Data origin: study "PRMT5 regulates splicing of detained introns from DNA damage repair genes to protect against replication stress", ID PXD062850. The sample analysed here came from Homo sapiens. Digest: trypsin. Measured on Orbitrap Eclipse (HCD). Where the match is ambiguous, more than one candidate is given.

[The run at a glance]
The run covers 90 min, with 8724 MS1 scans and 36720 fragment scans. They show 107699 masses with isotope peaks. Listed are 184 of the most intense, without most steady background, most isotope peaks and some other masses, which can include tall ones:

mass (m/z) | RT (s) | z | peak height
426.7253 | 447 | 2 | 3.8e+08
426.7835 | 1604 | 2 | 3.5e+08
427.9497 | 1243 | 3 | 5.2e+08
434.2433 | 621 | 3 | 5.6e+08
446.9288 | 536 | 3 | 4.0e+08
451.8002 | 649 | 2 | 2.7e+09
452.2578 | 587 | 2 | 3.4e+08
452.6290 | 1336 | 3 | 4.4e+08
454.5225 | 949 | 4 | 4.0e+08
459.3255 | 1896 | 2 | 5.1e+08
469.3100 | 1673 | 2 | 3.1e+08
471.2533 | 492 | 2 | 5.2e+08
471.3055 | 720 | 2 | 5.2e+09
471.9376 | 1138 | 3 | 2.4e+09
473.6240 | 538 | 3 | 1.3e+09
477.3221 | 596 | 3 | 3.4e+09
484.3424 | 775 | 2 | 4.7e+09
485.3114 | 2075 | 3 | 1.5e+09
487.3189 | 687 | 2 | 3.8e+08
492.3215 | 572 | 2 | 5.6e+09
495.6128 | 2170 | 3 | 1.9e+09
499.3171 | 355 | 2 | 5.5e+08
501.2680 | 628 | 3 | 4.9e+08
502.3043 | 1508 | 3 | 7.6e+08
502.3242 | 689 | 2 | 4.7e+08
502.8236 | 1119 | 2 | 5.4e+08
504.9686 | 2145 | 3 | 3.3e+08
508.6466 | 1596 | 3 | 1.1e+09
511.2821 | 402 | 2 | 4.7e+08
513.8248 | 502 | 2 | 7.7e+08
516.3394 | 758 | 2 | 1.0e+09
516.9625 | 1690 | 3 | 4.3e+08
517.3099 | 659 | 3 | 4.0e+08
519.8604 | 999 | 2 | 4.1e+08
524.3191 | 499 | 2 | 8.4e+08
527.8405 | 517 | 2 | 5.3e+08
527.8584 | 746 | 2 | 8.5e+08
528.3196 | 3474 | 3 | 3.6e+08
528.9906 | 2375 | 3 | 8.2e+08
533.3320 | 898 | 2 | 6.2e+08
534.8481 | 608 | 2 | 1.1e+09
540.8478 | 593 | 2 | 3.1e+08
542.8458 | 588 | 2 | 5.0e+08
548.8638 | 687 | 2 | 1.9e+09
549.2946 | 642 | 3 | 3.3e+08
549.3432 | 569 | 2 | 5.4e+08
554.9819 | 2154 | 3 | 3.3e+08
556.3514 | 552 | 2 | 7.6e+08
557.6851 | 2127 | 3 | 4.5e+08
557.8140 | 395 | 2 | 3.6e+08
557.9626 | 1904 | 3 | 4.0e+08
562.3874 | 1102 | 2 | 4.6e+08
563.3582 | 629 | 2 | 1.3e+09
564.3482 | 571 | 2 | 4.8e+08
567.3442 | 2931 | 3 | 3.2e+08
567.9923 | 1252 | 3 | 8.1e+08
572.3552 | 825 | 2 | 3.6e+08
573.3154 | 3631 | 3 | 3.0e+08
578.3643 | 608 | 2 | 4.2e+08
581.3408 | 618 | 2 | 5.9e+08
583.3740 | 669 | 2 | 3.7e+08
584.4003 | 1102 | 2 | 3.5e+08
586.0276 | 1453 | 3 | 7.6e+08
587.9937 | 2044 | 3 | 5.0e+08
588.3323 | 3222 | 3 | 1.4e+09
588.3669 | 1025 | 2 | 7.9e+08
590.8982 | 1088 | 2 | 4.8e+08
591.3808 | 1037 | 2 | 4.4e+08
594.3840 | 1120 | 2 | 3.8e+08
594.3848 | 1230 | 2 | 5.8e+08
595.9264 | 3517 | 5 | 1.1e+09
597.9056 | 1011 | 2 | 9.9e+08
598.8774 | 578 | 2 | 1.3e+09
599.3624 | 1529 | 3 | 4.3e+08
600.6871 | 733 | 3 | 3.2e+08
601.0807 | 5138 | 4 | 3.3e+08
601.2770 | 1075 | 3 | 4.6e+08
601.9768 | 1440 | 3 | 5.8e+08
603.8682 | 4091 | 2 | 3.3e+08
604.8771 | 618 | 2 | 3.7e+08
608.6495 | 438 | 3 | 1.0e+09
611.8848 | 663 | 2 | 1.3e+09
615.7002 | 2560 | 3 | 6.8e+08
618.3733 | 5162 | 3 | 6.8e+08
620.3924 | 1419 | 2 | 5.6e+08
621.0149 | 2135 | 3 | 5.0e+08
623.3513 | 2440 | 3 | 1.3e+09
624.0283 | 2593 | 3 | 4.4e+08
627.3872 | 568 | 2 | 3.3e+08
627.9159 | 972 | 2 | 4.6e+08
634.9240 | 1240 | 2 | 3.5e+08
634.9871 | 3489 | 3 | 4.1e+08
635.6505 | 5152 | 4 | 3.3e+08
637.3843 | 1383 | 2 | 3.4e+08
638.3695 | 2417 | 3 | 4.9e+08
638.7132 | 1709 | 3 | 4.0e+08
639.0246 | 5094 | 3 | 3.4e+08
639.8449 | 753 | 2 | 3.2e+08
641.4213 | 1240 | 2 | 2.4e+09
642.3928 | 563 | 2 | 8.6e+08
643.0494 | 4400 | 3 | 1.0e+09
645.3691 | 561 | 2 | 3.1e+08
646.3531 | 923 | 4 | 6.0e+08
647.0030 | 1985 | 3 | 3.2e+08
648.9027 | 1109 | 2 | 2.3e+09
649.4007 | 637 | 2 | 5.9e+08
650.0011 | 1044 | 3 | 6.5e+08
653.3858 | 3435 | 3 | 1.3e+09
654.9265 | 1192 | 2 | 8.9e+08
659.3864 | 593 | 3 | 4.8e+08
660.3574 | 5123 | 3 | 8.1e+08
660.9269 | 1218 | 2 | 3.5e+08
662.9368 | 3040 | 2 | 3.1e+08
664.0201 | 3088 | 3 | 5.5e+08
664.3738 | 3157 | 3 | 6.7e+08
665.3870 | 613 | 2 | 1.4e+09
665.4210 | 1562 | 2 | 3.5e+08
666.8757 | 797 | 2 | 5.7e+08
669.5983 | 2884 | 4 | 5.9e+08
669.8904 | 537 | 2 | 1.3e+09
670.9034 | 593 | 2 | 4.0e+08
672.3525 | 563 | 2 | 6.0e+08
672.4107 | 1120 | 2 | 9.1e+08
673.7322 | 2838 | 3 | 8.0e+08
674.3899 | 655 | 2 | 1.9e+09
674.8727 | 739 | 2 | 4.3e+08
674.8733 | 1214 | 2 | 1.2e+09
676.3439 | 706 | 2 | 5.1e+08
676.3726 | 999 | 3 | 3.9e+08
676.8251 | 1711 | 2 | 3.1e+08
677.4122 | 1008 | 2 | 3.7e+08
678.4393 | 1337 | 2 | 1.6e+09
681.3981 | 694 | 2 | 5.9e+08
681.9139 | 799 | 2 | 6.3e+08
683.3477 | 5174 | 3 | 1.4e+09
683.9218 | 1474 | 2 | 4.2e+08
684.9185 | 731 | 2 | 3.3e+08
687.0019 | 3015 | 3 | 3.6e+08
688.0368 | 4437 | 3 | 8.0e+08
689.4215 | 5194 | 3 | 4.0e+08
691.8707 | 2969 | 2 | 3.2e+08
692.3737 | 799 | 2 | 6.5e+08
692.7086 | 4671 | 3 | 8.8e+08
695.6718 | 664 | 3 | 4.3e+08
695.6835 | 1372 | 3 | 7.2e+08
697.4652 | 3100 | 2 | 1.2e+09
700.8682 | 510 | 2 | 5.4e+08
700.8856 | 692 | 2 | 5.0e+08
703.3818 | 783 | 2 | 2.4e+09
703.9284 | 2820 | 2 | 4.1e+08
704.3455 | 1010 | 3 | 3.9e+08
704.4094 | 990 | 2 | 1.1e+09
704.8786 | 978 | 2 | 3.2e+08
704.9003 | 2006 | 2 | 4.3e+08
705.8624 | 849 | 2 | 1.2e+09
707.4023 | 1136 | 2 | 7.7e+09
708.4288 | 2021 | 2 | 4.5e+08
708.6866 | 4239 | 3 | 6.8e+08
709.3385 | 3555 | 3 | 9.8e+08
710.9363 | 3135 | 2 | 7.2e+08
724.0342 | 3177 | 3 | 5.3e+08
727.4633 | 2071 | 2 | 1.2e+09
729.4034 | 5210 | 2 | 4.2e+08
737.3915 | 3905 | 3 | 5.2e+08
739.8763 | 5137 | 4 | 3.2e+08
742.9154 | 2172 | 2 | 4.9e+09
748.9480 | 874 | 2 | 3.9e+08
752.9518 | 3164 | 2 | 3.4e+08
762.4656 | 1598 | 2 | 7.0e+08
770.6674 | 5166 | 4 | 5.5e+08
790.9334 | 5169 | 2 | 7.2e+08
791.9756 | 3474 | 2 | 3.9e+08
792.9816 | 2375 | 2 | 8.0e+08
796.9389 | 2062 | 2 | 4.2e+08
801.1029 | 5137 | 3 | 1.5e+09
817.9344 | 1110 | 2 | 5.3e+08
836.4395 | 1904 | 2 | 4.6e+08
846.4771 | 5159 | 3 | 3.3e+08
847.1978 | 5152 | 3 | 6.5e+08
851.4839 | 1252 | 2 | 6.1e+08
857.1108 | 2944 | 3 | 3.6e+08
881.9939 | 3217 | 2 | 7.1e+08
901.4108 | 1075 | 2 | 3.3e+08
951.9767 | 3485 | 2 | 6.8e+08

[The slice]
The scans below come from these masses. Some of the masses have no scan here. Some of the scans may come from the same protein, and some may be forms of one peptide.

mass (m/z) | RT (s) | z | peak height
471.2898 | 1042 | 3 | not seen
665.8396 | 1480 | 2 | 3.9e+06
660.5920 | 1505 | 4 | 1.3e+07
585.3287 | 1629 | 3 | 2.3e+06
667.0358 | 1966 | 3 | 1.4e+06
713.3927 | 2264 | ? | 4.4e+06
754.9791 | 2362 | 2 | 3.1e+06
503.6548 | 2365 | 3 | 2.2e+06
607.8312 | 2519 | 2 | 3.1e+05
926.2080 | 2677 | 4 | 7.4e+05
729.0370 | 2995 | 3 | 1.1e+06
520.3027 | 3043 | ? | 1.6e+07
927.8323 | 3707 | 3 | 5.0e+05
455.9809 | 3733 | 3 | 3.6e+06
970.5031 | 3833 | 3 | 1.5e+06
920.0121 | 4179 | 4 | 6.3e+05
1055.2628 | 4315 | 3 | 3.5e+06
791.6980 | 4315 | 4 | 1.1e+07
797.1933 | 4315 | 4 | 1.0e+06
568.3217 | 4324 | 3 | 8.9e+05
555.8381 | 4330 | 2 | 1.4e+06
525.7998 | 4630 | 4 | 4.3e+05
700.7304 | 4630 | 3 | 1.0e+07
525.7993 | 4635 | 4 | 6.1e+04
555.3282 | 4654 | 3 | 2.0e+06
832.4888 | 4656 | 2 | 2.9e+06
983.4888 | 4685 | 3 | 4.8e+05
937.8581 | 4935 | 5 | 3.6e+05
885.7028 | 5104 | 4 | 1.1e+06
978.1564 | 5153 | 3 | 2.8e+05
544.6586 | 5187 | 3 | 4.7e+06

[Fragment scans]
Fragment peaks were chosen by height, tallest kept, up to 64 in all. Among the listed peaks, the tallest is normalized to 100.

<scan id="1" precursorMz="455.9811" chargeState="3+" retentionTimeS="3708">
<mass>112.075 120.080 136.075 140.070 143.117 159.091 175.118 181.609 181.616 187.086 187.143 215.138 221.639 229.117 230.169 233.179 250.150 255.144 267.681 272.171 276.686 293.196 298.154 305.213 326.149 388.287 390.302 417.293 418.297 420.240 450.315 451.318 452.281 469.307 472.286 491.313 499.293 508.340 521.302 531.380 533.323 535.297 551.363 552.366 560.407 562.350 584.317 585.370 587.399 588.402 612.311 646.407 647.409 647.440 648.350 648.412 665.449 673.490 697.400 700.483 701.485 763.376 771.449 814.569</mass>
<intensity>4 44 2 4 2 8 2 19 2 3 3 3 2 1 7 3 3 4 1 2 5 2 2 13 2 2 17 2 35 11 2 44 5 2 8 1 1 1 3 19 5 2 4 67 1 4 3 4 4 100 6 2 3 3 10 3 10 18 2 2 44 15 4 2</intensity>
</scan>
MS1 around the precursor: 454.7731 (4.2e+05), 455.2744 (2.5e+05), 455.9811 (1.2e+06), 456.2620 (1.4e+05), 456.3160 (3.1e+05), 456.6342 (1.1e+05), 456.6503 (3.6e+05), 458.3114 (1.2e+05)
Fragment ions: 451.318 = y1 +K(tmtpro), 552.366 = y2 +T, 276.686 = y2++, 665.449 = y3 +I, 418.297 = b1 +(tmtpro)-L, 531.380 = b2 +L, 588.402 = b3 +G, 701.485 = b4 +I, 814.569 = b5 +I, 267.681 = y2-H2O++, 647.440 = y3-H2O, 390.302 = a1, 560.407 = a3, 673.490 = a4, 187.143 = int. IT-CO, 215.138 = int. IT, 305.213 = tag ion
Suggested sequence: (tmtpro)-LLGIITK(tmtpro)
Posterior probability: 0.98
Next best: none

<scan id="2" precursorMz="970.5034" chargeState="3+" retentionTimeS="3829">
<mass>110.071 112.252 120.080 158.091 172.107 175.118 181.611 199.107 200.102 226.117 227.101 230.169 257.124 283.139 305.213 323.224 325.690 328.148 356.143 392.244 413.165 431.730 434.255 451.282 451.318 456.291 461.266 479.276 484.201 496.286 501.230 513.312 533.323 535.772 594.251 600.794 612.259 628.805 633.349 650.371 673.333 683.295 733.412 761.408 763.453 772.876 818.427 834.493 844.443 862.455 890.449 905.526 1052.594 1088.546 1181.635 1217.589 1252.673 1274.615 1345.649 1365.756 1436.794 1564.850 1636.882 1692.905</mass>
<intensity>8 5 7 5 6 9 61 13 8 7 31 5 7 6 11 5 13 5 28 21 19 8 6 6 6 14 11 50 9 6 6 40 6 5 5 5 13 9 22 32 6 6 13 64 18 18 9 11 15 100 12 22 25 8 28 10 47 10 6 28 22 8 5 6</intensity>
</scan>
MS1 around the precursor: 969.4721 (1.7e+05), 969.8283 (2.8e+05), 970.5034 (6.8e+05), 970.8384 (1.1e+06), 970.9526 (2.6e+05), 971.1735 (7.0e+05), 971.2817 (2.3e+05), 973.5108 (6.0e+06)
Fragment ions: 175.118 = y1 +R, 456.291 = y4 +PAL, 513.312 = y5 +G, 650.371 = y6 +H, 325.690 = y6++, 763.453 = y7 +L, 834.493 = y8 +A, 905.526 = y9 +A, 1052.594 = y10 +F, 1181.635 = y11 +E, 1252.673 = y12 +A, 1365.756 = y13 +L, 1436.794 = y14 +A, 1564.850 = y15 +Q, 1692.905 = y17 +GA, 392.244 = b1 +(tmtpro)-S, 479.276 = b2 +S, 633.349 = b4 +PG, 761.408 = b5 +Q, 862.455 = b6 +T, 1088.546 = b8 +PE, 1217.589 = b9 +E, 1274.615 = b10 +G, 1345.649 = b11 +A, 158.091 = y1-NH3, 496.286 = y5-NH3, 461.266 = b2-H2O, 844.443 = b6-H2O, 451.282 = a2, 733.412 = a5, 172.107 = int. AQ-CO, 199.107 = int. TP, 200.102 = int. AQ, 226.117 = int. GPA, 227.101 = int. PE, 257.124 = int. GAQ, 283.139 = int. PGQ, 328.148 = int. TPE, 356.143 = int. PEE, 413.165 = int. PEEG, 484.201 = int. PEEGA, 612.259 = int. PEEGAQ, 110.071 = immonium H, 120.080 = immonium F, 305.213 = tag ion
Suggested sequence: (tmtpro)-SSPGQTPEEGAQALAEFAALHGPALR
Posterior probability: 0.99
Next best: none

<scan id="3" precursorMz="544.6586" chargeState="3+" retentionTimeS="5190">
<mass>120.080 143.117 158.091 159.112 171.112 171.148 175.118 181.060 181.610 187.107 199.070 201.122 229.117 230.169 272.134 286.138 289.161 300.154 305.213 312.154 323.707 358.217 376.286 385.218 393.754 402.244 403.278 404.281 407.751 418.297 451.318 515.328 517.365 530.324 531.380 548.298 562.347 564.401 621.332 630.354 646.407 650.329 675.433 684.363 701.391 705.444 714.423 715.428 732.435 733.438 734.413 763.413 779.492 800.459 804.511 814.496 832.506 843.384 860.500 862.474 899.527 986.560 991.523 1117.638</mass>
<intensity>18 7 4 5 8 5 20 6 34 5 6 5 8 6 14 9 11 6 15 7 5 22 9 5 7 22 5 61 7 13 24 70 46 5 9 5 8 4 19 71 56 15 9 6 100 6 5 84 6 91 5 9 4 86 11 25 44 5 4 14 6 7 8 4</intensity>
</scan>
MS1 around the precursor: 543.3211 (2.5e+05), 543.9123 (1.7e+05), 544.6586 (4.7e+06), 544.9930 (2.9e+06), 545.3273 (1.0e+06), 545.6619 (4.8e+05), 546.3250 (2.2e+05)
Fragment ions: 175.118 = y1 +R, 289.161 = y2 +N, 402.244 = y3 +L, 515.328 = y4 +L, 630.354 = y5 +D, 701.391 = y6 +A, 800.459 = y7 +V, 899.527 = y8 +V, 986.560 = y9 +S, 404.281 = b1 +(tmtpro)-V, 517.365 = b2 +L, 646.407 = b3 +E, 733.438 = b4 +S, 832.506 = b5 +V, 1117.638 = b8 +VAD, 158.091 = y1-NH3, 272.134 = y2-NH3, 385.218 = y3-NH3, 684.363 = y6-NH3, 715.428 = b4-H2O, 814.496 = b5-H2O, 376.286 = a1, 705.444 = a4, 804.511 = a5, 143.117 = int. VA-CO, 159.112 = int. SV-CO, 171.112 = int. VA, 187.107 = int. SV, 201.122 = int. DL-CO, 229.117 = int. DL, 286.138 = int. VAD, 300.154 = int. ADL, 305.213 = tag ion
Suggested sequence: (tmtpro)-VLESVVADLLNR
Posterior probability: 0.99
Next best: none

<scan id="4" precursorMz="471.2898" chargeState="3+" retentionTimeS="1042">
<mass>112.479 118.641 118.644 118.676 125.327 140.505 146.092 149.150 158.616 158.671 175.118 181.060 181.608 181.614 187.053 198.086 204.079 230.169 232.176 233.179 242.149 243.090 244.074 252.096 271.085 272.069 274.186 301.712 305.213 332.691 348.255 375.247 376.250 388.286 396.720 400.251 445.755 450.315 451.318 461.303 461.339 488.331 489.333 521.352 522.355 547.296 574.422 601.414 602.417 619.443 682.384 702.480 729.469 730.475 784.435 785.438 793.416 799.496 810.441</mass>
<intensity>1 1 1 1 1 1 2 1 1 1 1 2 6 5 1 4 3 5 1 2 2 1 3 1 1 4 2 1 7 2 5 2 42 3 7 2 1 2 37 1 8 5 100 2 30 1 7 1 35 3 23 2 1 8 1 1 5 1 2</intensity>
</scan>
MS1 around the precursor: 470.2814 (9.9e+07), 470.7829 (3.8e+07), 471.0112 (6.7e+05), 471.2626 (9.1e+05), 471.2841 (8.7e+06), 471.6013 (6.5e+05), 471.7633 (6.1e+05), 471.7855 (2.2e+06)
Fragment ions: 451.318 = y1 +K(tmtpro), 522.355 = y2 +A, 682.384 = y3 +C(cam), 810.441 = y4 +Q, 376.250 = b1 +(tmtpro)-A, 489.333 = b2 +L, 602.417 = b3 +I, 730.475 = b4 +Q, 793.416 = y4-NH3, 348.255 = a1, 461.339 = a2, 574.422 = a3, 702.480 = a4, 242.149 = int. IQ, 305.213 = tag ion
Suggested sequence: (tmtpro)-ALIQC(cam)AK(tmtpro)
Posterior probability: 0.99
Next best: none

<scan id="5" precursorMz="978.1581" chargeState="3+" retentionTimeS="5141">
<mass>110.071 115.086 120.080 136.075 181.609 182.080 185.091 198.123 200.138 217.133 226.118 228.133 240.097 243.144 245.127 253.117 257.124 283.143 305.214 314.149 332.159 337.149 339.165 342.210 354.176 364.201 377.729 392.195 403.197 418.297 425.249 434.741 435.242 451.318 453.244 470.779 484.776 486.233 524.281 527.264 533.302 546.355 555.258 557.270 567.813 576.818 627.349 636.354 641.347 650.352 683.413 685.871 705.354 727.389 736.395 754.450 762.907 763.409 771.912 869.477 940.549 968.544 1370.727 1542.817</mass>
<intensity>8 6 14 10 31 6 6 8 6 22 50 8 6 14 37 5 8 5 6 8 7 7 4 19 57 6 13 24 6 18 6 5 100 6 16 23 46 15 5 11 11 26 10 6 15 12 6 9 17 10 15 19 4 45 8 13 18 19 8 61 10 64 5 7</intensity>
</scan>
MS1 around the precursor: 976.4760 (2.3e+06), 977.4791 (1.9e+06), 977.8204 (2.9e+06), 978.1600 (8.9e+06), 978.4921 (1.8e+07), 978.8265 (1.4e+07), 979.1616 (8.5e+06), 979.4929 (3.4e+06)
Fragment ions: 182.080 = y1 +Y, 253.117 = y2 +A, 705.354 = y6, 418.297 = b1 +(tmtpro)-I, 546.355 = b2 +Q, 683.413 = b3 +H, 342.210 = b3++, 754.450 = b4 +A, 377.729 = b4++, 869.477 = b5 +D, 435.242 = b5++, 968.544 = b6 +V, 484.776 = b6++, 533.302 = b7++ +P, 576.818 = b8++ +S, 650.352 = b9++ +F, 1370.727 = b10 +A, 685.871 = b10++, 736.395 = b11++ +T, 1542.817 = b12 +A, 771.912 = b12++, 567.813 = b8-H2O++, 641.347 = b9-H2O++, 727.389 = b11-H2O++, 762.907 = b12-H2O++, 940.549 = a6, 185.091 = int. PS, 198.123 = int. PQ-CO, 200.138 = int. QV-CO, 217.133 = int. PF-CO, 226.118 = int. PQ, 228.133 = int. QV, 245.127 = int. PF, 257.124 = int. QQ, 314.149 = int. PSF-H2O, 332.159 = int. PSF, 354.176 = int. PQQ, 392.195 = int. PFF, 403.197 = int. PSFA, 453.244 = int. PQQV, 524.281 = int. PQQVA, 555.258 = int. PFFY, 110.071 = immonium H, 120.080 = immonium F, 136.075 = immonium Y, 305.214 = tag ion, 763.409 = b12-H2O++ 13C
Suggested sequence: (tmtpro)-IQHADVPSFATAPFFYMPQQVAY
Posterior probability: 0.99
Next best: none

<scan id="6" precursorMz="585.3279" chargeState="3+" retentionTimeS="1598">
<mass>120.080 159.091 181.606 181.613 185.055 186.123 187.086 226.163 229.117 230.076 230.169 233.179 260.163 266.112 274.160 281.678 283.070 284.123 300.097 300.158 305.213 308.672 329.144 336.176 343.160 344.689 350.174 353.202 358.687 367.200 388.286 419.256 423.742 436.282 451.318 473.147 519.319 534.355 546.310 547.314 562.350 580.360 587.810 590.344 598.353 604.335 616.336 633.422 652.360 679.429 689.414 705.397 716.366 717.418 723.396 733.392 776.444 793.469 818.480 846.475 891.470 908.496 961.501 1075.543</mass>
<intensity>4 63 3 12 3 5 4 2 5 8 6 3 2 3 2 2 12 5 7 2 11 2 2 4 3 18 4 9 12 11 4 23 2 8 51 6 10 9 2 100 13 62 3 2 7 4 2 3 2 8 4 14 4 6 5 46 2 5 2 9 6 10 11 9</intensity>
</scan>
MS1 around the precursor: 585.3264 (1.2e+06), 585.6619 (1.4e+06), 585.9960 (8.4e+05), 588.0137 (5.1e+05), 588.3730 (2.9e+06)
Fragment ions: 451.318 = y1 +K(tmtpro), 226.163 = y1++, 580.360 = y2 +E, 679.429 = y3 +V, 793.469 = y4 +N, 908.496 = y5 +D, 604.335 = y7++ +WI, 419.256 = b1 +(tmtpro)-N, 547.314 = b2 +Q, 733.392 = b3 +W, 846.475 = b4 +I, 961.501 = b5 +D, 1075.543 = b6 +N, 562.350 = y2-H2O, 281.678 = y2-H2O++, 776.444 = y4-NH3, 891.470 = y5-NH3, 716.366 = b3-NH3, 519.319 = a2, 705.397 = a3, 818.480 = a4, 229.117 = int. ID, 230.076 = int. DN, 329.144 = int. DNV, 343.160 = int. IDN, 159.091 = immonium W, 305.213 = tag ion
Suggested sequence: (tmtpro)-NQWIDNVEK(tmtpro)
Posterior probability: 0.99
Next best: none

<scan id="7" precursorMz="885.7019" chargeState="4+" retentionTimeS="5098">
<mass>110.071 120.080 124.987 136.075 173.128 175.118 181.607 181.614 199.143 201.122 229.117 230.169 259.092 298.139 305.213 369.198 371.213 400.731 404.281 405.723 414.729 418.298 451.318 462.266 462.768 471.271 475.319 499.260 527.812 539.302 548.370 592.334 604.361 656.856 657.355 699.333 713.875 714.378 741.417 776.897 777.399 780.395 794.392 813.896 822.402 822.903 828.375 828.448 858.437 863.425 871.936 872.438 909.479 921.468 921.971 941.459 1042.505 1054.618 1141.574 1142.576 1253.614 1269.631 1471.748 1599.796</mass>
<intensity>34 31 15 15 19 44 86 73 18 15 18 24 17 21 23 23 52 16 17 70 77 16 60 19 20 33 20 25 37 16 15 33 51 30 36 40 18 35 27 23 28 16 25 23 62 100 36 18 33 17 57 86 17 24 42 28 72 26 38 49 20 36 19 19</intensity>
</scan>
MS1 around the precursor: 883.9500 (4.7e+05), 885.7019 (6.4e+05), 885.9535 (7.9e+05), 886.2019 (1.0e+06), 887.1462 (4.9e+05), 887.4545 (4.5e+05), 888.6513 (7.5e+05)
Fragment ions: 175.118 = y1 +R, 369.198 = y3 +GH, 539.302 = y5 +GL, 699.333 = y6 +C(cam), 828.375 = y7 +E, 941.459 = y8 +L, 1042.505 = y9 +T, 1141.574 = y10 +V, 1269.631 = y11 +Q, 475.319 = b2 +(tmtpro)-GI, 604.361 = b3 +E, 741.417 = b4 +H, 371.213 = b4++, 828.448 = b5 +S, 414.729 = b5++, 471.271 = b6++ +L, 1054.618 = b7 +I, 527.812 = b7++, 592.334 = b8++ +E, 656.856 = b9++ +E, 713.875 = b10++ +N, 822.402 = b12++ +C(cam)G, 871.936 = b13++ +V, 921.468 = b14++ +V, 405.723 = b5-H2O++, 462.266 = b6-H2O++, 813.896 = b12-NH3++, 863.425 = b13-NH3++, 173.128 = int. SL-CO, 199.143 = int. VV, 201.122 = int. SL, 229.117 = int. VE, 259.092 = int. EE, 110.071 = immonium H, 305.213 = tag ion, 462.768 = b6-H2O++ 13C, 657.355 = b9++ 13C, 714.378 = b10++ 13C, 822.903 = b12++ 13C, 872.438 = b13++ 13C, 921.971 = b14++ 13C, 1142.576 = y10 13C
Suggested sequence: (tmtpro)-GIEHSLIEENC(cam)GVVVESIQVTLEC(cam)GLGHR at M+1
Posterior probability: 0.98
Next best: none

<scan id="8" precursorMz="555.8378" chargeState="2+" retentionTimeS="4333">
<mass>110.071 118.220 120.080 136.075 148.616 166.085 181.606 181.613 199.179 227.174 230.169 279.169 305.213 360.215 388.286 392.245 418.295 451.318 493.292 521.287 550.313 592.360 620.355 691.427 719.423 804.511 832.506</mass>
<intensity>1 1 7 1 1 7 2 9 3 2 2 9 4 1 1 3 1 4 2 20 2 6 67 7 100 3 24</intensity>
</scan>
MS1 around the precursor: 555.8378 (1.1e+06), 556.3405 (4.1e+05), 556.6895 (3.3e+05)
Fragment ions: 166.085 = y1 +F, 279.169 = y2 +L, 392.245 = b1 +(tmtpro)-S, 521.287 = b2 +E, 620.355 = b3 +V, 719.423 = b4 +V, 832.506 = b5 +I, 493.292 = a2, 592.360 = a3, 691.427 = a4, 804.511 = a5, 199.179 = int. IL-CO, 227.174 = int. IL, 120.080 = immonium F, 305.213 = tag ion
Suggested sequence: (tmtpro)-SEVVILF
Posterior probability: 0.50
Next best: (tmtpro)-SEVVLLF, probability 0.50
The sequence fits with Ile and with Leu.

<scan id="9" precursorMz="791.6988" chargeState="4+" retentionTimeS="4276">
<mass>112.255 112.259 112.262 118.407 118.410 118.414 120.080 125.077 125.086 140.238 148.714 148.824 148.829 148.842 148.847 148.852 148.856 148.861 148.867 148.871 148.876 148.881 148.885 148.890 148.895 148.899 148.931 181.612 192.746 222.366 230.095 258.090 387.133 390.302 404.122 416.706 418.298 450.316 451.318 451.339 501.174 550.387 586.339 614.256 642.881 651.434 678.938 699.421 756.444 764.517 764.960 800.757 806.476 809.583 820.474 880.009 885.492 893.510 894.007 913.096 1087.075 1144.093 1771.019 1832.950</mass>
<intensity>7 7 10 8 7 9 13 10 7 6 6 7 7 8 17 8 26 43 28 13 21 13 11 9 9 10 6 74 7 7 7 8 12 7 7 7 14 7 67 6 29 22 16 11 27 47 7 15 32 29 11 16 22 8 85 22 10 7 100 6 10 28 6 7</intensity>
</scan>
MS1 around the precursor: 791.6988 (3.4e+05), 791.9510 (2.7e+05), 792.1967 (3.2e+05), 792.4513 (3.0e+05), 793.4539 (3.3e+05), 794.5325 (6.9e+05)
Fragment ions: 451.318 = y1 +K(tmtpro), 550.387 = y2 +V, 651.434 = y3 +T, 764.517 = y4 +L, 418.298 = b1 +(tmtpro)-L, 586.339 = b8++, 642.881 = b9++ +L, 699.421 = b10++ +L, 756.444 = b11++ +N, 820.474 = b12++ +Q, 894.007 = b13++ +F, 1087.075 = b16++ +PC(cam)E, 1144.093 = b17++ +N, 885.492 = b13-NH3++, 390.302 = a1, 230.095 = int. PC(cam)-CO, 258.090 = int. PC(cam), 387.133 = int. PC(cam)E, 404.122 = int. C(cam)EN, 501.174 = int. PC(cam)EN, 614.256 = int. PC(cam)ENL, 120.080 = immonium F
Suggested sequence: (tmtpro)-LSQERPGVLLNQFPC(cam)ENLLTVK(tmtpro)
Posterior probability: 0.99
Next best: none

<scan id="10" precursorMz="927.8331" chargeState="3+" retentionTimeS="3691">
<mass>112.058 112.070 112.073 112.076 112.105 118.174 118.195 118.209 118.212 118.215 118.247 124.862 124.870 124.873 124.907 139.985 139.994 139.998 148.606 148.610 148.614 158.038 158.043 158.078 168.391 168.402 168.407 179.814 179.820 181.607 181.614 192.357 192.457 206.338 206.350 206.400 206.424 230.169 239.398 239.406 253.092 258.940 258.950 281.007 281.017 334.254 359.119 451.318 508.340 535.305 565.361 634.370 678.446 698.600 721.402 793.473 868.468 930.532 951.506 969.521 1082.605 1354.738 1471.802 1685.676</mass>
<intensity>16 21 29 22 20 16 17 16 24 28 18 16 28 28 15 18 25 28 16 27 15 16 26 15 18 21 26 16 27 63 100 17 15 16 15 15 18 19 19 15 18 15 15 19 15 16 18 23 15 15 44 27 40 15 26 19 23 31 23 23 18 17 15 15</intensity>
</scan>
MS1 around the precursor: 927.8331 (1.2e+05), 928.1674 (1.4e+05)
Fragment ions: none
Suggested sequence: none found

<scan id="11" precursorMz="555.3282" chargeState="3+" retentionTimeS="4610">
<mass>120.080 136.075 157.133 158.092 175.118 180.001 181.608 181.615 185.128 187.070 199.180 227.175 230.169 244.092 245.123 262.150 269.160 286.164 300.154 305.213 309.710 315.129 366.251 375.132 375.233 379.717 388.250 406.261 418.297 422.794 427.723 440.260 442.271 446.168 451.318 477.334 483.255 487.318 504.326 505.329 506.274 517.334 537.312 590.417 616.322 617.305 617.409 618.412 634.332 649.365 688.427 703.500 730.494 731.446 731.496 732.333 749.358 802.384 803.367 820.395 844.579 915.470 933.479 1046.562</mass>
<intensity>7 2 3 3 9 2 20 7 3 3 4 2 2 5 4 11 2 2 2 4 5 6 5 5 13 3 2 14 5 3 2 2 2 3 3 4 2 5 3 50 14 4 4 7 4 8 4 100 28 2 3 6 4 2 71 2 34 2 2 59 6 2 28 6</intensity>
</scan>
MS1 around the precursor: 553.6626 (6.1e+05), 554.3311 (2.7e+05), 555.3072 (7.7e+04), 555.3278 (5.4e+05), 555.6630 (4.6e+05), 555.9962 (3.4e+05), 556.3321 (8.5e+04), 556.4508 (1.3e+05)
Fragment ions: 175.118 = y1 +R, 262.150 = y2 +S, 375.233 = y3 +I, 506.274 = y4 +M, 634.332 = y5 +Q, 749.358 = y6 +D, 820.395 = y7 +A, 933.479 = y8 +L, 1046.562 = y9 +L, 406.261 = b1 +(tmtpro)-T, 505.329 = b2 +V, 618.412 = b3 +L, 731.496 = b4 +L, 844.579 = b5 +L, 158.092 = y1-NH3, 245.123 = y2-NH3, 616.322 = y5-H2O, 617.305 = y5-NH3, 732.333 = y6-NH3, 802.384 = y7-H2O, 803.367 = y7-NH3, 915.470 = y8-H2O, 487.318 = b2-H2O, 477.334 = a2, 590.417 = a3, 703.500 = a4, 157.133 = int. LA-CO, 185.128 = int. LA, 187.070 = int. AD, 199.180 = int. LL-CO, 227.175 = int. LL, 244.092 = int. DQ, 300.154 = int. LAD, 315.129 = int. ADQ, 375.132 = int. DQM, 446.168 = int. ADQM, 305.213 = tag ion
Suggested sequence: (tmtpro)-TVLLLADQMISR
Posterior probability: 0.99
Next best: none

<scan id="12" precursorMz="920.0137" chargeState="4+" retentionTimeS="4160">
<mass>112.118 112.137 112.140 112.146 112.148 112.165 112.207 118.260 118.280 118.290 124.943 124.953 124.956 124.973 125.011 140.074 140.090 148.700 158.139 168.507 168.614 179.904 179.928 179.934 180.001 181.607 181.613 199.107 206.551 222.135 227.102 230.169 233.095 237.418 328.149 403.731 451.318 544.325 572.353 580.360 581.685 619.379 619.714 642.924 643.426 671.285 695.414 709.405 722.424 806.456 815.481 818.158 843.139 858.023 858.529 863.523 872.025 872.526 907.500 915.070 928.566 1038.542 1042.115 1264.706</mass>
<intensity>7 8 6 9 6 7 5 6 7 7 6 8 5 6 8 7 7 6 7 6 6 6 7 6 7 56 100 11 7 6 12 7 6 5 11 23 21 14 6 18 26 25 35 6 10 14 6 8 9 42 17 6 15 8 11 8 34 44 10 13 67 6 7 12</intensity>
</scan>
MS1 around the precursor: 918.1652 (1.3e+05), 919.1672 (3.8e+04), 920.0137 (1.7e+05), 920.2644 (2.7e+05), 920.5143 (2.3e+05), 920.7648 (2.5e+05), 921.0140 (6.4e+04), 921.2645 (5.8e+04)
Fragment ions: 451.318 = y1 +K(tmtpro), 580.360 = y2 +E, 709.405 = y3 +E, 806.456 = y4 +P, 403.731 = y4++, 907.500 = y5 +T, 1038.542 = y6 +M, 642.924 = b3++ +(tmtpro)-K(tmtpro)K(tmtpro)D, 815.481 = b6++ +EES, 872.025 = b7++ +L, 581.685 = b7+++, 928.566 = b8++ +I, 619.379 = b8+++, 328.149 = int. PET, 671.285 = int. PETIDD, 619.714 = b8+++ 13C, 872.526 = b7++ 13C
Suggested sequence: (tmtpro)-K(tmtpro)K(tmtpro)DEESLIPETIDDLMTPEEK(tmtpro)
Posterior probability: 0.99
Next best: none

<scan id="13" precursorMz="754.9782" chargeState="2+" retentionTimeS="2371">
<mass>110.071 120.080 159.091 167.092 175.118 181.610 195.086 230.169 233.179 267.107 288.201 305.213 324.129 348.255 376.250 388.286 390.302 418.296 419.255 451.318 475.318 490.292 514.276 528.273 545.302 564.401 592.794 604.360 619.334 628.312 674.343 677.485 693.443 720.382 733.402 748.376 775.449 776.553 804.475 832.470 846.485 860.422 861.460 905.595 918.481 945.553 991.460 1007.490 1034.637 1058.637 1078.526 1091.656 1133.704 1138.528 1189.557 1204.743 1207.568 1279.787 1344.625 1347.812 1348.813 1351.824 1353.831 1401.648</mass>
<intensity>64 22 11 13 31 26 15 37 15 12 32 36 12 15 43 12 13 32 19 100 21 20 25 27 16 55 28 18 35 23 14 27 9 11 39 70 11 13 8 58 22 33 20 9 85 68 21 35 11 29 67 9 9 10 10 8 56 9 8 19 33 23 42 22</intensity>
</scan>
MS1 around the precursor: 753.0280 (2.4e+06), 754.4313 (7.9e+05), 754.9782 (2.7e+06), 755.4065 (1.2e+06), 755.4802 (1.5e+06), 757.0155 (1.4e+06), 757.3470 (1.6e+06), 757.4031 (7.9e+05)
Fragment ions: 451.318 = y1 +K(tmtpro), 564.401 = y2 +L, 677.485 = y3 +I, 776.553 = y4 +V, 905.595 = y5 +E, 1034.637 = y6 +E, 1133.704 = y7 +V, 376.250 = b1 +(tmtpro)-A, 475.318 = b2 +V, 604.360 = b3 +E, 733.402 = b4 +E, 832.470 = b5 +V, 945.553 = b6 +I, 1058.637 = b7 +L, 348.255 = a1, 804.475 = a5, 305.213 = tag ion
Suggested sequence: (tmtpro)-AVEEVILK(tmtpro)
Posterior probability: 0.99
Next best: none

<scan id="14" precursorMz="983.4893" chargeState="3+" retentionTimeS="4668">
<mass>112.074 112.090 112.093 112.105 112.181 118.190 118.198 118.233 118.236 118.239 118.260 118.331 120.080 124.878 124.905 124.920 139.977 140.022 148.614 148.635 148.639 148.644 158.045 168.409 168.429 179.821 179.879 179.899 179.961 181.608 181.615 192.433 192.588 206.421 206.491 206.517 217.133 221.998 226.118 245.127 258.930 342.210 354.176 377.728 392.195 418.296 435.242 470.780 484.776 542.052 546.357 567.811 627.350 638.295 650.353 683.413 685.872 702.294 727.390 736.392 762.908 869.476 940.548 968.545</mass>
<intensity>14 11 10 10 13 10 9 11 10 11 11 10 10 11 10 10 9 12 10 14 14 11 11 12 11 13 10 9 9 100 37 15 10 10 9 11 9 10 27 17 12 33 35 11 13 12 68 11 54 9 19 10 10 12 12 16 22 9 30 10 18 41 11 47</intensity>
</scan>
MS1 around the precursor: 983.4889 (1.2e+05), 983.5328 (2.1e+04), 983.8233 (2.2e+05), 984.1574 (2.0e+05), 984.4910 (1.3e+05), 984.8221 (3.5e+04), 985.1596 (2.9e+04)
Against scan 5, the neutral mass is about 15.99 Da heavier. Shared peaks include that scan's b4++, b5, b5++, b6, b6++, b9++, b10++ and b11++.
Fragment ions: 418.296 = b1 +(tmtpro)-I, 546.357 = b2 +Q, 683.413 = b3 +H, 342.210 = b3++, 377.728 = b4++ +A, 869.476 = b5 +D, 435.242 = b5++, 968.545 = b6 +V, 484.776 = b6++, 650.353 = b9++ +PSF, 685.872 = b10++ +A, 736.392 = b11++ +T, 567.811 = b8-H2O++, 727.390 = b11-H2O++, 762.908 = b12-H2O++, 940.548 = a6, 354.176 = int. PQQ, 392.195 = int. PFF, 702.294 = int. PFFYM(ox), 120.080 = immonium F
Suggested sequence: (tmtpro)-IQHADVPSFATAPFFYM(ox)PQQVAY
Posterior probability: 0.85
Next best: none

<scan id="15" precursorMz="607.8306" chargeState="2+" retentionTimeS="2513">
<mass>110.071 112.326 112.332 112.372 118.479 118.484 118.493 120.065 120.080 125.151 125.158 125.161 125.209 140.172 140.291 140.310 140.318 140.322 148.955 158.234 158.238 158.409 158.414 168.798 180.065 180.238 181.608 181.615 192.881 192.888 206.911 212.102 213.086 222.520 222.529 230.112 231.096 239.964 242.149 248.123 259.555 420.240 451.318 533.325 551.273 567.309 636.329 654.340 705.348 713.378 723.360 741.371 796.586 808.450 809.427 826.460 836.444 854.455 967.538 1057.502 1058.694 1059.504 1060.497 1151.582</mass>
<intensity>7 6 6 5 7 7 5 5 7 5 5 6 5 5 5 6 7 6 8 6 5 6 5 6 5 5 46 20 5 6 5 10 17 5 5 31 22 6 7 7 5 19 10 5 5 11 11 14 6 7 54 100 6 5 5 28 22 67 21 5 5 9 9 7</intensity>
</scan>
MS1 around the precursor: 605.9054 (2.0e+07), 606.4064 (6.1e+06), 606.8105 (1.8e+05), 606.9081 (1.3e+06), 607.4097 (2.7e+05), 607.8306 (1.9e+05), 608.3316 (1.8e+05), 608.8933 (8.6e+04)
Fragment ions: 120.065 = y1 +T, 248.123 = y2 +Q, 420.240 = b1 +(tmtpro)-D, 567.309 = b2 +F, 654.340 = b3 +S, 741.371 = b4 +S, 854.455 = b5 +I, 967.538 = b6 +I, 230.112 = y2-H2O, 231.096 = y2-NH3, 636.329 = b3-H2O, 723.360 = b4-H2O, 836.444 = b5-H2O, 713.378 = a4, 826.460 = a5, 242.149 = int. IQ, 120.080 = immonium F
Suggested sequence: (tmtpro)-DFSSIIQT
Posterior probability: 0.99
Next best: none

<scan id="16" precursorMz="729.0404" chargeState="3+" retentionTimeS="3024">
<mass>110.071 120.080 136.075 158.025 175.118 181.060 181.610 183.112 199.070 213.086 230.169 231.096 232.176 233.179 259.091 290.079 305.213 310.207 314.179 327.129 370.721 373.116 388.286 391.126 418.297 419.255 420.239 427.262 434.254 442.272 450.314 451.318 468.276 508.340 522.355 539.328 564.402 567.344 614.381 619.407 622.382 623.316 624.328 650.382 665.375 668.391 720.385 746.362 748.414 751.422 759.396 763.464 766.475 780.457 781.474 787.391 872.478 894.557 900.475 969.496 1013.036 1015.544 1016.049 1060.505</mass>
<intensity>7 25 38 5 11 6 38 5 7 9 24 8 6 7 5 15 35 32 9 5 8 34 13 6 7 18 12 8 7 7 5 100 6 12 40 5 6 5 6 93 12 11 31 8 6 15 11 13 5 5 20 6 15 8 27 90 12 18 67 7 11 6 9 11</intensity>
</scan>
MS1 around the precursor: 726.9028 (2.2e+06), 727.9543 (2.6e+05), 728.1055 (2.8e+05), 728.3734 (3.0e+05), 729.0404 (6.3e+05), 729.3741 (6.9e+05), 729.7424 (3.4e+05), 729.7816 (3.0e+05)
Fragment ions: 451.318 = y1 +K(tmtpro), 522.355 = y2 +A, 619.407 = y3 +P, 310.207 = y3++, 766.475 = y4 +F, 420.239 = b1 +(tmtpro)-D, 624.328 = b3 +FG, 787.391 = b4 +Y, 900.475 = b5 +I, 1060.505 = b6 +C(cam), 759.396 = a4, 872.478 = a5, 213.086 = int. ET-H2O, 231.096 = int. ET, 290.079 = int. C(cam)E, 373.116 = int. C(cam)ET-H2O, 391.126 = int. C(cam)ET, 120.080 = immonium F, 136.075 = immonium Y, 305.213 = tag ion
Suggested sequence: (tmtpro)-DFGYIC(cam)ETEFPAK(tmtpro)
Posterior probability: 0.99
Next best: none

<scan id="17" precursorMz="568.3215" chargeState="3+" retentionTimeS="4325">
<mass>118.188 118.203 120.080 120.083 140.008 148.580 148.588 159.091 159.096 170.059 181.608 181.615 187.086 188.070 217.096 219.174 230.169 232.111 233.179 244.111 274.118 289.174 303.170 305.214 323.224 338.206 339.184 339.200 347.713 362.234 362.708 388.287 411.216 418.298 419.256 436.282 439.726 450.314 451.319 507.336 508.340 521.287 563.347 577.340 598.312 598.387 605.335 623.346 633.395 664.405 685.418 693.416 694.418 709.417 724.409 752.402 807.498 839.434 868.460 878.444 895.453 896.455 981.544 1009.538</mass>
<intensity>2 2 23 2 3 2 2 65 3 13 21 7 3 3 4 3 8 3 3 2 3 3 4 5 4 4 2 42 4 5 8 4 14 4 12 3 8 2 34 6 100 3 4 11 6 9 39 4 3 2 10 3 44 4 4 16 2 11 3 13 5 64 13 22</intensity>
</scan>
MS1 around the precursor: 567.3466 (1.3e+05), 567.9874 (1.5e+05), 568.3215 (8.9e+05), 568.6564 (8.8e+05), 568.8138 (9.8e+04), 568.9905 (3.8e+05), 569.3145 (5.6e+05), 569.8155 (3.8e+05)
Fragment ions: 451.319 = y1 +K(tmtpro), 508.340 = y2 +G, 694.418 = y3 +W, 347.713 = y3++, 807.498 = y4 +L, 362.234 = b1 +(tmtpro)-G, 419.256 = b2 +G, 605.335 = b3 +W, 752.402 = b4 +F, 839.434 = b5 +S, 896.455 = b6 +G, 1009.538 = b7 +L, 339.200 = y3-NH3++, 878.444 = b6-H2O, 577.340 = a3, 724.409 = a4, 868.460 = a6, 981.544 = a7, 120.080 = immonium F, 159.091 = immonium W, 305.214 = tag ion
Suggested sequence: (tmtpro)-GGWFSGLWGK(tmtpro)
Posterior probability: 0.99
Next best: none

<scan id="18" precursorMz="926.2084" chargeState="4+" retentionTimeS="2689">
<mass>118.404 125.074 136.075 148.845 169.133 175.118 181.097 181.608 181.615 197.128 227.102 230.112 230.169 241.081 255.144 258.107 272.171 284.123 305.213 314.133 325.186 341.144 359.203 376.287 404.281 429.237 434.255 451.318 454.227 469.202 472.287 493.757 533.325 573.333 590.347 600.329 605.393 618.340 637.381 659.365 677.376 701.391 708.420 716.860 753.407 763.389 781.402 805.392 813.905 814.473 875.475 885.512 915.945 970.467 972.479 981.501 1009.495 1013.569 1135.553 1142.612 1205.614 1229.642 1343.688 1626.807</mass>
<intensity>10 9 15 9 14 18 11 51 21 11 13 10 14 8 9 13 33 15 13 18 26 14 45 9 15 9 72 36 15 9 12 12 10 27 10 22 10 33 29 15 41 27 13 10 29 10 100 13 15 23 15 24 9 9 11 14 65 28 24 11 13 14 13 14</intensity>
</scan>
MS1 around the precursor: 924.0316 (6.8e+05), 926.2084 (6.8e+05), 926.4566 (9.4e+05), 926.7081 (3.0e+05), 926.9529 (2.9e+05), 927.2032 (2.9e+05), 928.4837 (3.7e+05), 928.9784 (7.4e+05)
Fragment ions: 175.118 = y1 +R, 272.171 = y2 +P, 359.203 = y3 +S, 472.287 = y4 +L, 573.333 = y5 +T, 701.391 = y6 +Q, 814.473 = y7 +L, 885.512 = y8 +A, 1013.569 = y9 +Q, 1142.612 = y10 +E, 1229.642 = y11 +S, 1343.688 = y12 +N, 1626.807 = y15 +PGE, 813.905 = y15++, 970.467 = y18++ +PES, 434.255 = b1 +(tmtpro)-E, 618.340 = b3 +PS, 781.402 = b4 +Y, 1009.495 = b6 +PM, 1205.614 = b8 +PV, 255.144 = y2-NH3, 805.392 = y15-NH3++, 600.329 = b3-H2O, 763.389 = b4-H2O, 590.347 = a3, 753.407 = a4, 981.501 = a6, 169.133 = int. PV-CO, 197.128 = int. PV, 227.102 = int. PE, 230.112 = int. TQ, 258.107 = int. QE, 284.123 = int. PGE, 314.133 = int. PES, 325.186 = int. PVQ, 454.227 = int. PVQE, 136.075 = immonium Y, 305.213 = tag ion
Suggested sequence: (tmtpro)-EPSYPMPVQETQAPESPGENSEQALQTLSPR
Posterior probability: 0.90
Next best: none

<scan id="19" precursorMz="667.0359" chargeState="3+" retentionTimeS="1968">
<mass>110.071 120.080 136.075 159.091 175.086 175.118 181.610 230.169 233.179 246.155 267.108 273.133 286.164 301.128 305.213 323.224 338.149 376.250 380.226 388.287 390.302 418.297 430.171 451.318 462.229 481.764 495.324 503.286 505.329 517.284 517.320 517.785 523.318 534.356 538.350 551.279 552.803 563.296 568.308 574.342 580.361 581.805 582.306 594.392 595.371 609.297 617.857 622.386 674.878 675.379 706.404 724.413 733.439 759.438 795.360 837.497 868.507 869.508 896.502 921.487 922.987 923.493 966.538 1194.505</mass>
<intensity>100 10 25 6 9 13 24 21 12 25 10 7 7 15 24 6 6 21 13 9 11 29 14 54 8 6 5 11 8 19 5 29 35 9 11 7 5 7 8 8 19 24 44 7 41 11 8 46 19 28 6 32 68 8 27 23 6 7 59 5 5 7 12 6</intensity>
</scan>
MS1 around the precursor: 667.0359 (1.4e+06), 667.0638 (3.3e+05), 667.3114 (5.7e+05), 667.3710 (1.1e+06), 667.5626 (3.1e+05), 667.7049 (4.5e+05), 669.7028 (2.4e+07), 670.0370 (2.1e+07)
Fragment ions: 451.318 = y1 +K(tmtpro), 538.350 = y2 +S, 595.371 = y3 +G, 724.413 = y4 +E, 837.497 = y5 +I, 966.538 = y6 +E, 418.297 = b1 +(tmtpro)-I, 505.329 = b2 +S, 733.439 = b4 +LD, 896.502 = b5 +Y, 517.284 = b6++ +H, 581.805 = b7++ +E, 706.404 = y4-H2O, 390.302 = a1, 868.507 = a5, 267.108 = int. HE, 273.133 = int. YH-CO, 301.128 = int. YH, 430.171 = int. YHE, 110.071 = immonium H, 136.075 = immonium Y, 305.213 = tag ion
Suggested sequence: (tmtpro)-ISLDYHEIEGSK(tmtpro)
Posterior probability: 0.99
Next best: none

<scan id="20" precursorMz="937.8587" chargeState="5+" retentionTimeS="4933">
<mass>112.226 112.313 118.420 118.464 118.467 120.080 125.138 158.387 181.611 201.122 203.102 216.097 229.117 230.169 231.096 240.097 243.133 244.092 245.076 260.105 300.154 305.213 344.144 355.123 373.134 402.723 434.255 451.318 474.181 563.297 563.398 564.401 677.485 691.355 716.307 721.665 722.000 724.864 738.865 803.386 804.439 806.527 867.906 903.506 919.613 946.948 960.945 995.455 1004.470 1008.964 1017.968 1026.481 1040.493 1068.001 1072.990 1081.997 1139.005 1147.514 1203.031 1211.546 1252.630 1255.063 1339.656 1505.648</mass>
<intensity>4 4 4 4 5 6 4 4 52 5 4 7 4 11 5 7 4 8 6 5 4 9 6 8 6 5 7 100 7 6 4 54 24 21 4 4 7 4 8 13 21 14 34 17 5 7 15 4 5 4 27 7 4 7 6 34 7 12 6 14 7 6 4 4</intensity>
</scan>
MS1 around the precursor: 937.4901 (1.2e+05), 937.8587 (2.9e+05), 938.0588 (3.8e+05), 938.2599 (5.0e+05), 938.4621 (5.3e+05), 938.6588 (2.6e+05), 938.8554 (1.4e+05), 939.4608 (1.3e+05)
Fragment ions: 451.318 = y1 +K(tmtpro), 564.401 = y2 +I, 677.485 = y3 +L, 806.527 = y4 +E, 919.613 = y5 +L, 434.255 = b1 +(tmtpro)-E, 563.297 = b2 +E, 691.355 = b3 +Q, 804.439 = b4 +L, 903.506 = b5 +V, 1252.630 = b8 +SFD, 1339.656 = b9 +S, 738.865 = b10++ +H, 803.386 = b11++ +E, 867.906 = b12++ +E, 960.945 = b13++ +W, 1017.968 = b14++ +N, 1081.997 = b15++ +Q, 1147.514 = b16++ +M, 1211.546 = b17++ +Q, 1255.063 = b18++ +S, 1505.648 = b22++, 1008.964 = b14-H2O++, 1072.990 = b15-H2O++, 1139.005 = b16-NH3++, 1203.031 = b17-NH3++, 201.122 = int. EV-CO, 203.102 = int. TE-CO, 216.097 = int. QS, 229.117 = int. EV, 231.096 = int. TE, 243.133 = int. LE, 244.092 = int. QD, 245.076 = int. ED, 260.105 = int. QM, 300.154 = int. EVA, 344.144 = int. DEV, 355.123 = int. QED-H2O, 373.134 = int. QED, 474.181 = int. TEQD, 120.080 = immonium F, 305.213 = tag ion
Suggested sequence: (tmtpro)-EEQLVSFDSHEEWNQMQSQEDEVAITEQDLELIK(tmtpro)
Posterior probability: 0.99
Next best: none

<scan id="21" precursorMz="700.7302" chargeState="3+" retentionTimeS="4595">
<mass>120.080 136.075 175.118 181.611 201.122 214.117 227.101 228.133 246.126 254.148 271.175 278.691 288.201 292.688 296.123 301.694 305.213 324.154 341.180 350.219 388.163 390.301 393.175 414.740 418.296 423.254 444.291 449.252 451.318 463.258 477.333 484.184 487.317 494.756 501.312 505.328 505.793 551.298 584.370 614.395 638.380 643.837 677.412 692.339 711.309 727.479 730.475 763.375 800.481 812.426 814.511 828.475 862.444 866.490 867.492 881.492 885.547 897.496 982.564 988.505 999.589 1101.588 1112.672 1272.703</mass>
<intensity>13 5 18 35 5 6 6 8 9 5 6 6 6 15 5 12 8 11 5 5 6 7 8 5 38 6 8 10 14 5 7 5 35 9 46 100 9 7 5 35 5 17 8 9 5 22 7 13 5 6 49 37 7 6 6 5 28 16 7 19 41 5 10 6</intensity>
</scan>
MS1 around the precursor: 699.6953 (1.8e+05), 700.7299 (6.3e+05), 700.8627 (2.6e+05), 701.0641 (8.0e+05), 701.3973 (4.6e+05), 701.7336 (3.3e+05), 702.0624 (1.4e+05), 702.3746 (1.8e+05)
Fragment ions: 175.118 = y1 +R, 288.201 = y2 +L, 444.291 = y4 +GV, 501.312 = y5 +G, 614.395 = y6 +L, 727.479 = y7 +L, 814.511 = y8 +S, 885.547 = y9 +A, 999.589 = y10 +N, 1112.672 = y11 +L, 1272.703 = y12 +C(cam), 418.296 = b1 +(tmtpro)-L, 505.328 = b2 +S, 828.475 = b5 +PPE, 988.505 = b6 +C(cam), 1101.588 = b7 +L, 271.175 = y2-NH3, 982.564 = y10-NH3, 487.317 = b2-H2O, 584.370 = b3-H2O, 390.301 = a1, 477.333 = a2, 800.481 = a5, 201.122 = int. SL, 214.117 = int. GGV, 227.101 = int. PE, 228.133 = int. LN, 324.154 = int. PPE, 388.163 = int. C(cam)LN, 484.184 = int. PPEC(cam), 711.309 = int. PPEC(cam)LN, 305.213 = tag ion
Suggested sequence: (tmtpro)-LSPPEC(cam)LNASLLGGVLR
Posterior probability: 0.99
Next best: none

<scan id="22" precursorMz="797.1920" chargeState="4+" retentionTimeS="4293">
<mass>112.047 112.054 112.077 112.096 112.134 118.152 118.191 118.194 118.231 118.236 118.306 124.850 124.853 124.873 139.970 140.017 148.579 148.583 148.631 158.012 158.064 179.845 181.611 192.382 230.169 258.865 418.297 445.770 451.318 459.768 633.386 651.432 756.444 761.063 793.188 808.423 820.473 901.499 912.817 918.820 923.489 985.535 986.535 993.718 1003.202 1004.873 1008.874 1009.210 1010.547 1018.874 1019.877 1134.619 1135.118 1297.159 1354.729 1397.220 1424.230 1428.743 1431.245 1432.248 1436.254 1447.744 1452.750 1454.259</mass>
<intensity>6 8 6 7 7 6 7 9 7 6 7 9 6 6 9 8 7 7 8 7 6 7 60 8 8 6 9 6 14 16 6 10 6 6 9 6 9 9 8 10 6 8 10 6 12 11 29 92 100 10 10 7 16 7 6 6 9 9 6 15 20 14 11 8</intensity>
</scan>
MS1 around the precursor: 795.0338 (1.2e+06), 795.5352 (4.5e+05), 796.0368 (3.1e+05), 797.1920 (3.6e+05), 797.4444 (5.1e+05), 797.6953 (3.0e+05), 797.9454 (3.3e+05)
Fragment ions: 451.318 = y1 +K(tmtpro), 651.432 = y3 +TV, 1134.619 = y17++, 923.489 = y21+++, 418.297 = b1 +(tmtpro)-L, 633.386 = b3 +SQ, 459.768 = b5++ +ER, 756.444 = b11++, 820.473 = b12++ +Q, 901.499 = b5-NH3, 1135.118 = y17++ 13C
Suggested sequence: (tmtpro)-LSQERPGVLLNQFPC(cam)ENLLTVK(tmtpro) with a sodium ion in place of a proton (+21.982 Da); the site is not settled
Posterior probability: 0.40
Next best: none

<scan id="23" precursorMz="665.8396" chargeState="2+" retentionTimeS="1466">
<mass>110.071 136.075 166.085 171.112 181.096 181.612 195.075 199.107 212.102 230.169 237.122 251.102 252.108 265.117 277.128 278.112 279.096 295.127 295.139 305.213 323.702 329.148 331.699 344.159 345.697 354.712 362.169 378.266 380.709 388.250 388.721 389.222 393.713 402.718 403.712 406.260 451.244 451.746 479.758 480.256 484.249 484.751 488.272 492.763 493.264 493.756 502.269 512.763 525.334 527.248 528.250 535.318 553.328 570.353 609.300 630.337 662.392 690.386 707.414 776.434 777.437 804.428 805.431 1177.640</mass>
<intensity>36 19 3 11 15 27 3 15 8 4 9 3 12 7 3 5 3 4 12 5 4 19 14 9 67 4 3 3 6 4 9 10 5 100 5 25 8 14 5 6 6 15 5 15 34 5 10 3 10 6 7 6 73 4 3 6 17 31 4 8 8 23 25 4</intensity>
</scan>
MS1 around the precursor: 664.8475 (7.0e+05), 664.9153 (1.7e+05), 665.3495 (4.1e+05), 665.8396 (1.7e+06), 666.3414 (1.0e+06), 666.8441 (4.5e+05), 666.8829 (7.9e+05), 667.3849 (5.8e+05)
Fragment ions: 166.085 = y1 +F, 329.148 = y2 +Y, 527.248 = y4 +PT, 406.260 = b1 +(tmtpro)-T, 553.328 = b2 +F, 690.386 = b3 +H, 804.428 = b4 +N, 402.718 = b4++, 451.244 = b5++ +P, 535.318 = b2-H2O, 393.713 = b4-H2O++, 492.763 = b6-H2O++, 378.266 = a1, 525.334 = a2, 662.392 = a3, 776.434 = a4, 171.112 = int. PT-CO, 181.096 = int. PT-H2O, 199.107 = int. PT, 212.102 = int. NP, 237.122 = int. TY-CO, 252.108 = int. HN, 265.117 = int. TY, 344.159 = int. PTY-H2O, 362.169 = int. PTY, 110.071 = immonium H, 136.075 = immonium Y, 305.213 = tag ion
Suggested sequence: (tmtpro)-TFHNPTYF
Posterior probability: 0.99
Next best: none

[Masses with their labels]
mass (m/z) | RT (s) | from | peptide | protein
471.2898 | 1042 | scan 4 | (tmtpro)-ALIQC(cam)AK(tmtpro) | VCL
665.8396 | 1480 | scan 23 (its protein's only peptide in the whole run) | (tmtpro)-TFHNPTYF | NT5DC2 (rests on one peptide)
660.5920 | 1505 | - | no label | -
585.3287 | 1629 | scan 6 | (tmtpro)-NQWIDNVEK(tmtpro) | VCL
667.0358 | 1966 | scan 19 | (tmtpro)-ISLDYHEIEGSK(tmtpro) | VPS13C
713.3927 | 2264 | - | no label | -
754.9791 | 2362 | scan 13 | (tmtpro)-AVEEVILK(tmtpro) | TTF1
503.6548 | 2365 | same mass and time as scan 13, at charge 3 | (tmtpro)-AVEEVILK(tmtpro) | TTF1
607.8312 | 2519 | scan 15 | (tmtpro)-DFSSIIQT | STX12
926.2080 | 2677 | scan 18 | (tmtpro)-EPSYPMPVQETQAPESPGENSEQALQTLSPR | MAVS
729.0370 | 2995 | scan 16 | (tmtpro)-DFGYIC(cam)ETEFPAK(tmtpro) | TFAP2B
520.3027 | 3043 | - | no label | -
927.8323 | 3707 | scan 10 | no label | -
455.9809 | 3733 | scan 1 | (tmtpro)-LLGIITK(tmtpro) | CLCN5 (or a close relative)
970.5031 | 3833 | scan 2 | (tmtpro)-SSPGQTPEEGAQALAEFAALHGPALR | TTLL12
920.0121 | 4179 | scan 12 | (tmtpro)-K(tmtpro)K(tmtpro)DEESLIPETIDDLMTPEEK(tmtpro) | VPS13C
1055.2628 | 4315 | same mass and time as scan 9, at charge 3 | (tmtpro)-LSQERPGVLLNQFPC(cam)ENLLTVK(tmtpro) | TTLL12
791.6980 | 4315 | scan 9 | (tmtpro)-LSQERPGVLLNQFPC(cam)ENLLTVK(tmtpro) | TTLL12
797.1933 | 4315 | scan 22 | (tmtpro)-LSQERPGVLLNQFPC(cam)ENLLTVK(tmtpro) + a sodium ion in place of a proton (+21.982 Da) (site open) (only a guess) | TTLL12, if the peptide is right
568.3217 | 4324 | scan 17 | (tmtpro)-GGWFSGLWGK(tmtpro) | VPS13C
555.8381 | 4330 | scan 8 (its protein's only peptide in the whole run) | (tmtpro)-SEVVILF (I or L uncertain) | FECH (or a close relative) (rests on one peptide)
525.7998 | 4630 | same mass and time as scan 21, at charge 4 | (tmtpro)-LSPPEC(cam)LNASLLGGVLR | TFAP2B (or a close relative)
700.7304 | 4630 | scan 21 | (tmtpro)-LSPPEC(cam)LNASLLGGVLR | TFAP2B (or a close relative)
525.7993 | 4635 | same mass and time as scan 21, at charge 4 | (tmtpro)-LSPPEC(cam)LNASLLGGVLR | TFAP2B (or a close relative)
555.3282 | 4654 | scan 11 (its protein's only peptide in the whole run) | (tmtpro)-TVLLLADQMISR | CSNK1D (or a close relative) (rests on one peptide)
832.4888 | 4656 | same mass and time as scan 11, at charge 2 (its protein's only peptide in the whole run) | (tmtpro)-TVLLLADQMISR | CSNK1D (or a close relative) (rests on one peptide)
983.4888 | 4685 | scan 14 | (tmtpro)-IQHADVPSFATAPFFYM(ox)PQQVAY | TTLL12
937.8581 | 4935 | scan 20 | (tmtpro)-EEQLVSFDSHEEWNQMQSQEDEVAITEQDLELIK(tmtpro) | STX12
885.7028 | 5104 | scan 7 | (tmtpro)-GIEHSLIEENC(cam)GVVVESIQVTLEC(cam)GLGHR at M+1 | VPS13C
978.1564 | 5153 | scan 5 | (tmtpro)-IQHADVPSFATAPFFYMPQQVAY | TTLL12
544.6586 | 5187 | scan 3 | (tmtpro)-VLESVVADLLNR | VPS13C

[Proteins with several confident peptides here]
- Scans 2, 5, 9 and 14: 3 peptides of Tubulin--tyrosine ligase-like protein 12 (TTLL12, Q14166). These scans cover residues 15-40, 201-223 and 347-368 of its 644 residues. Scan 22 may belong here too.
- Scans 3, 7, 12, 17 and 19: 5 peptides of Intermembrane lipid transfer protein VPS13C (VPS13C, Q709C8). These scans cover residues 2-13, 471-480, 485-505, 962-973 and 2266-2294 of its 3753 residues.
- Scans 4 and 6: 2 peptides of Vinculin (VCL, P18206). These scans cover residues 700-708 and 1014-1020 of its 1134 residues.
- Scans 15 and 20: 2 peptides of Syntaxin-12 (STX12, Q86Y82). These scans cover residues 21-28 and 149-182 of its 276 residues.
- Scans 16 and 21: 2 peptides of Transcription factor AP-2-beta (TFAP2B, Q92481). These scans cover residues 257-273 and 322-334 of its 460 residues. 1 of the peptides could also come from a close relative.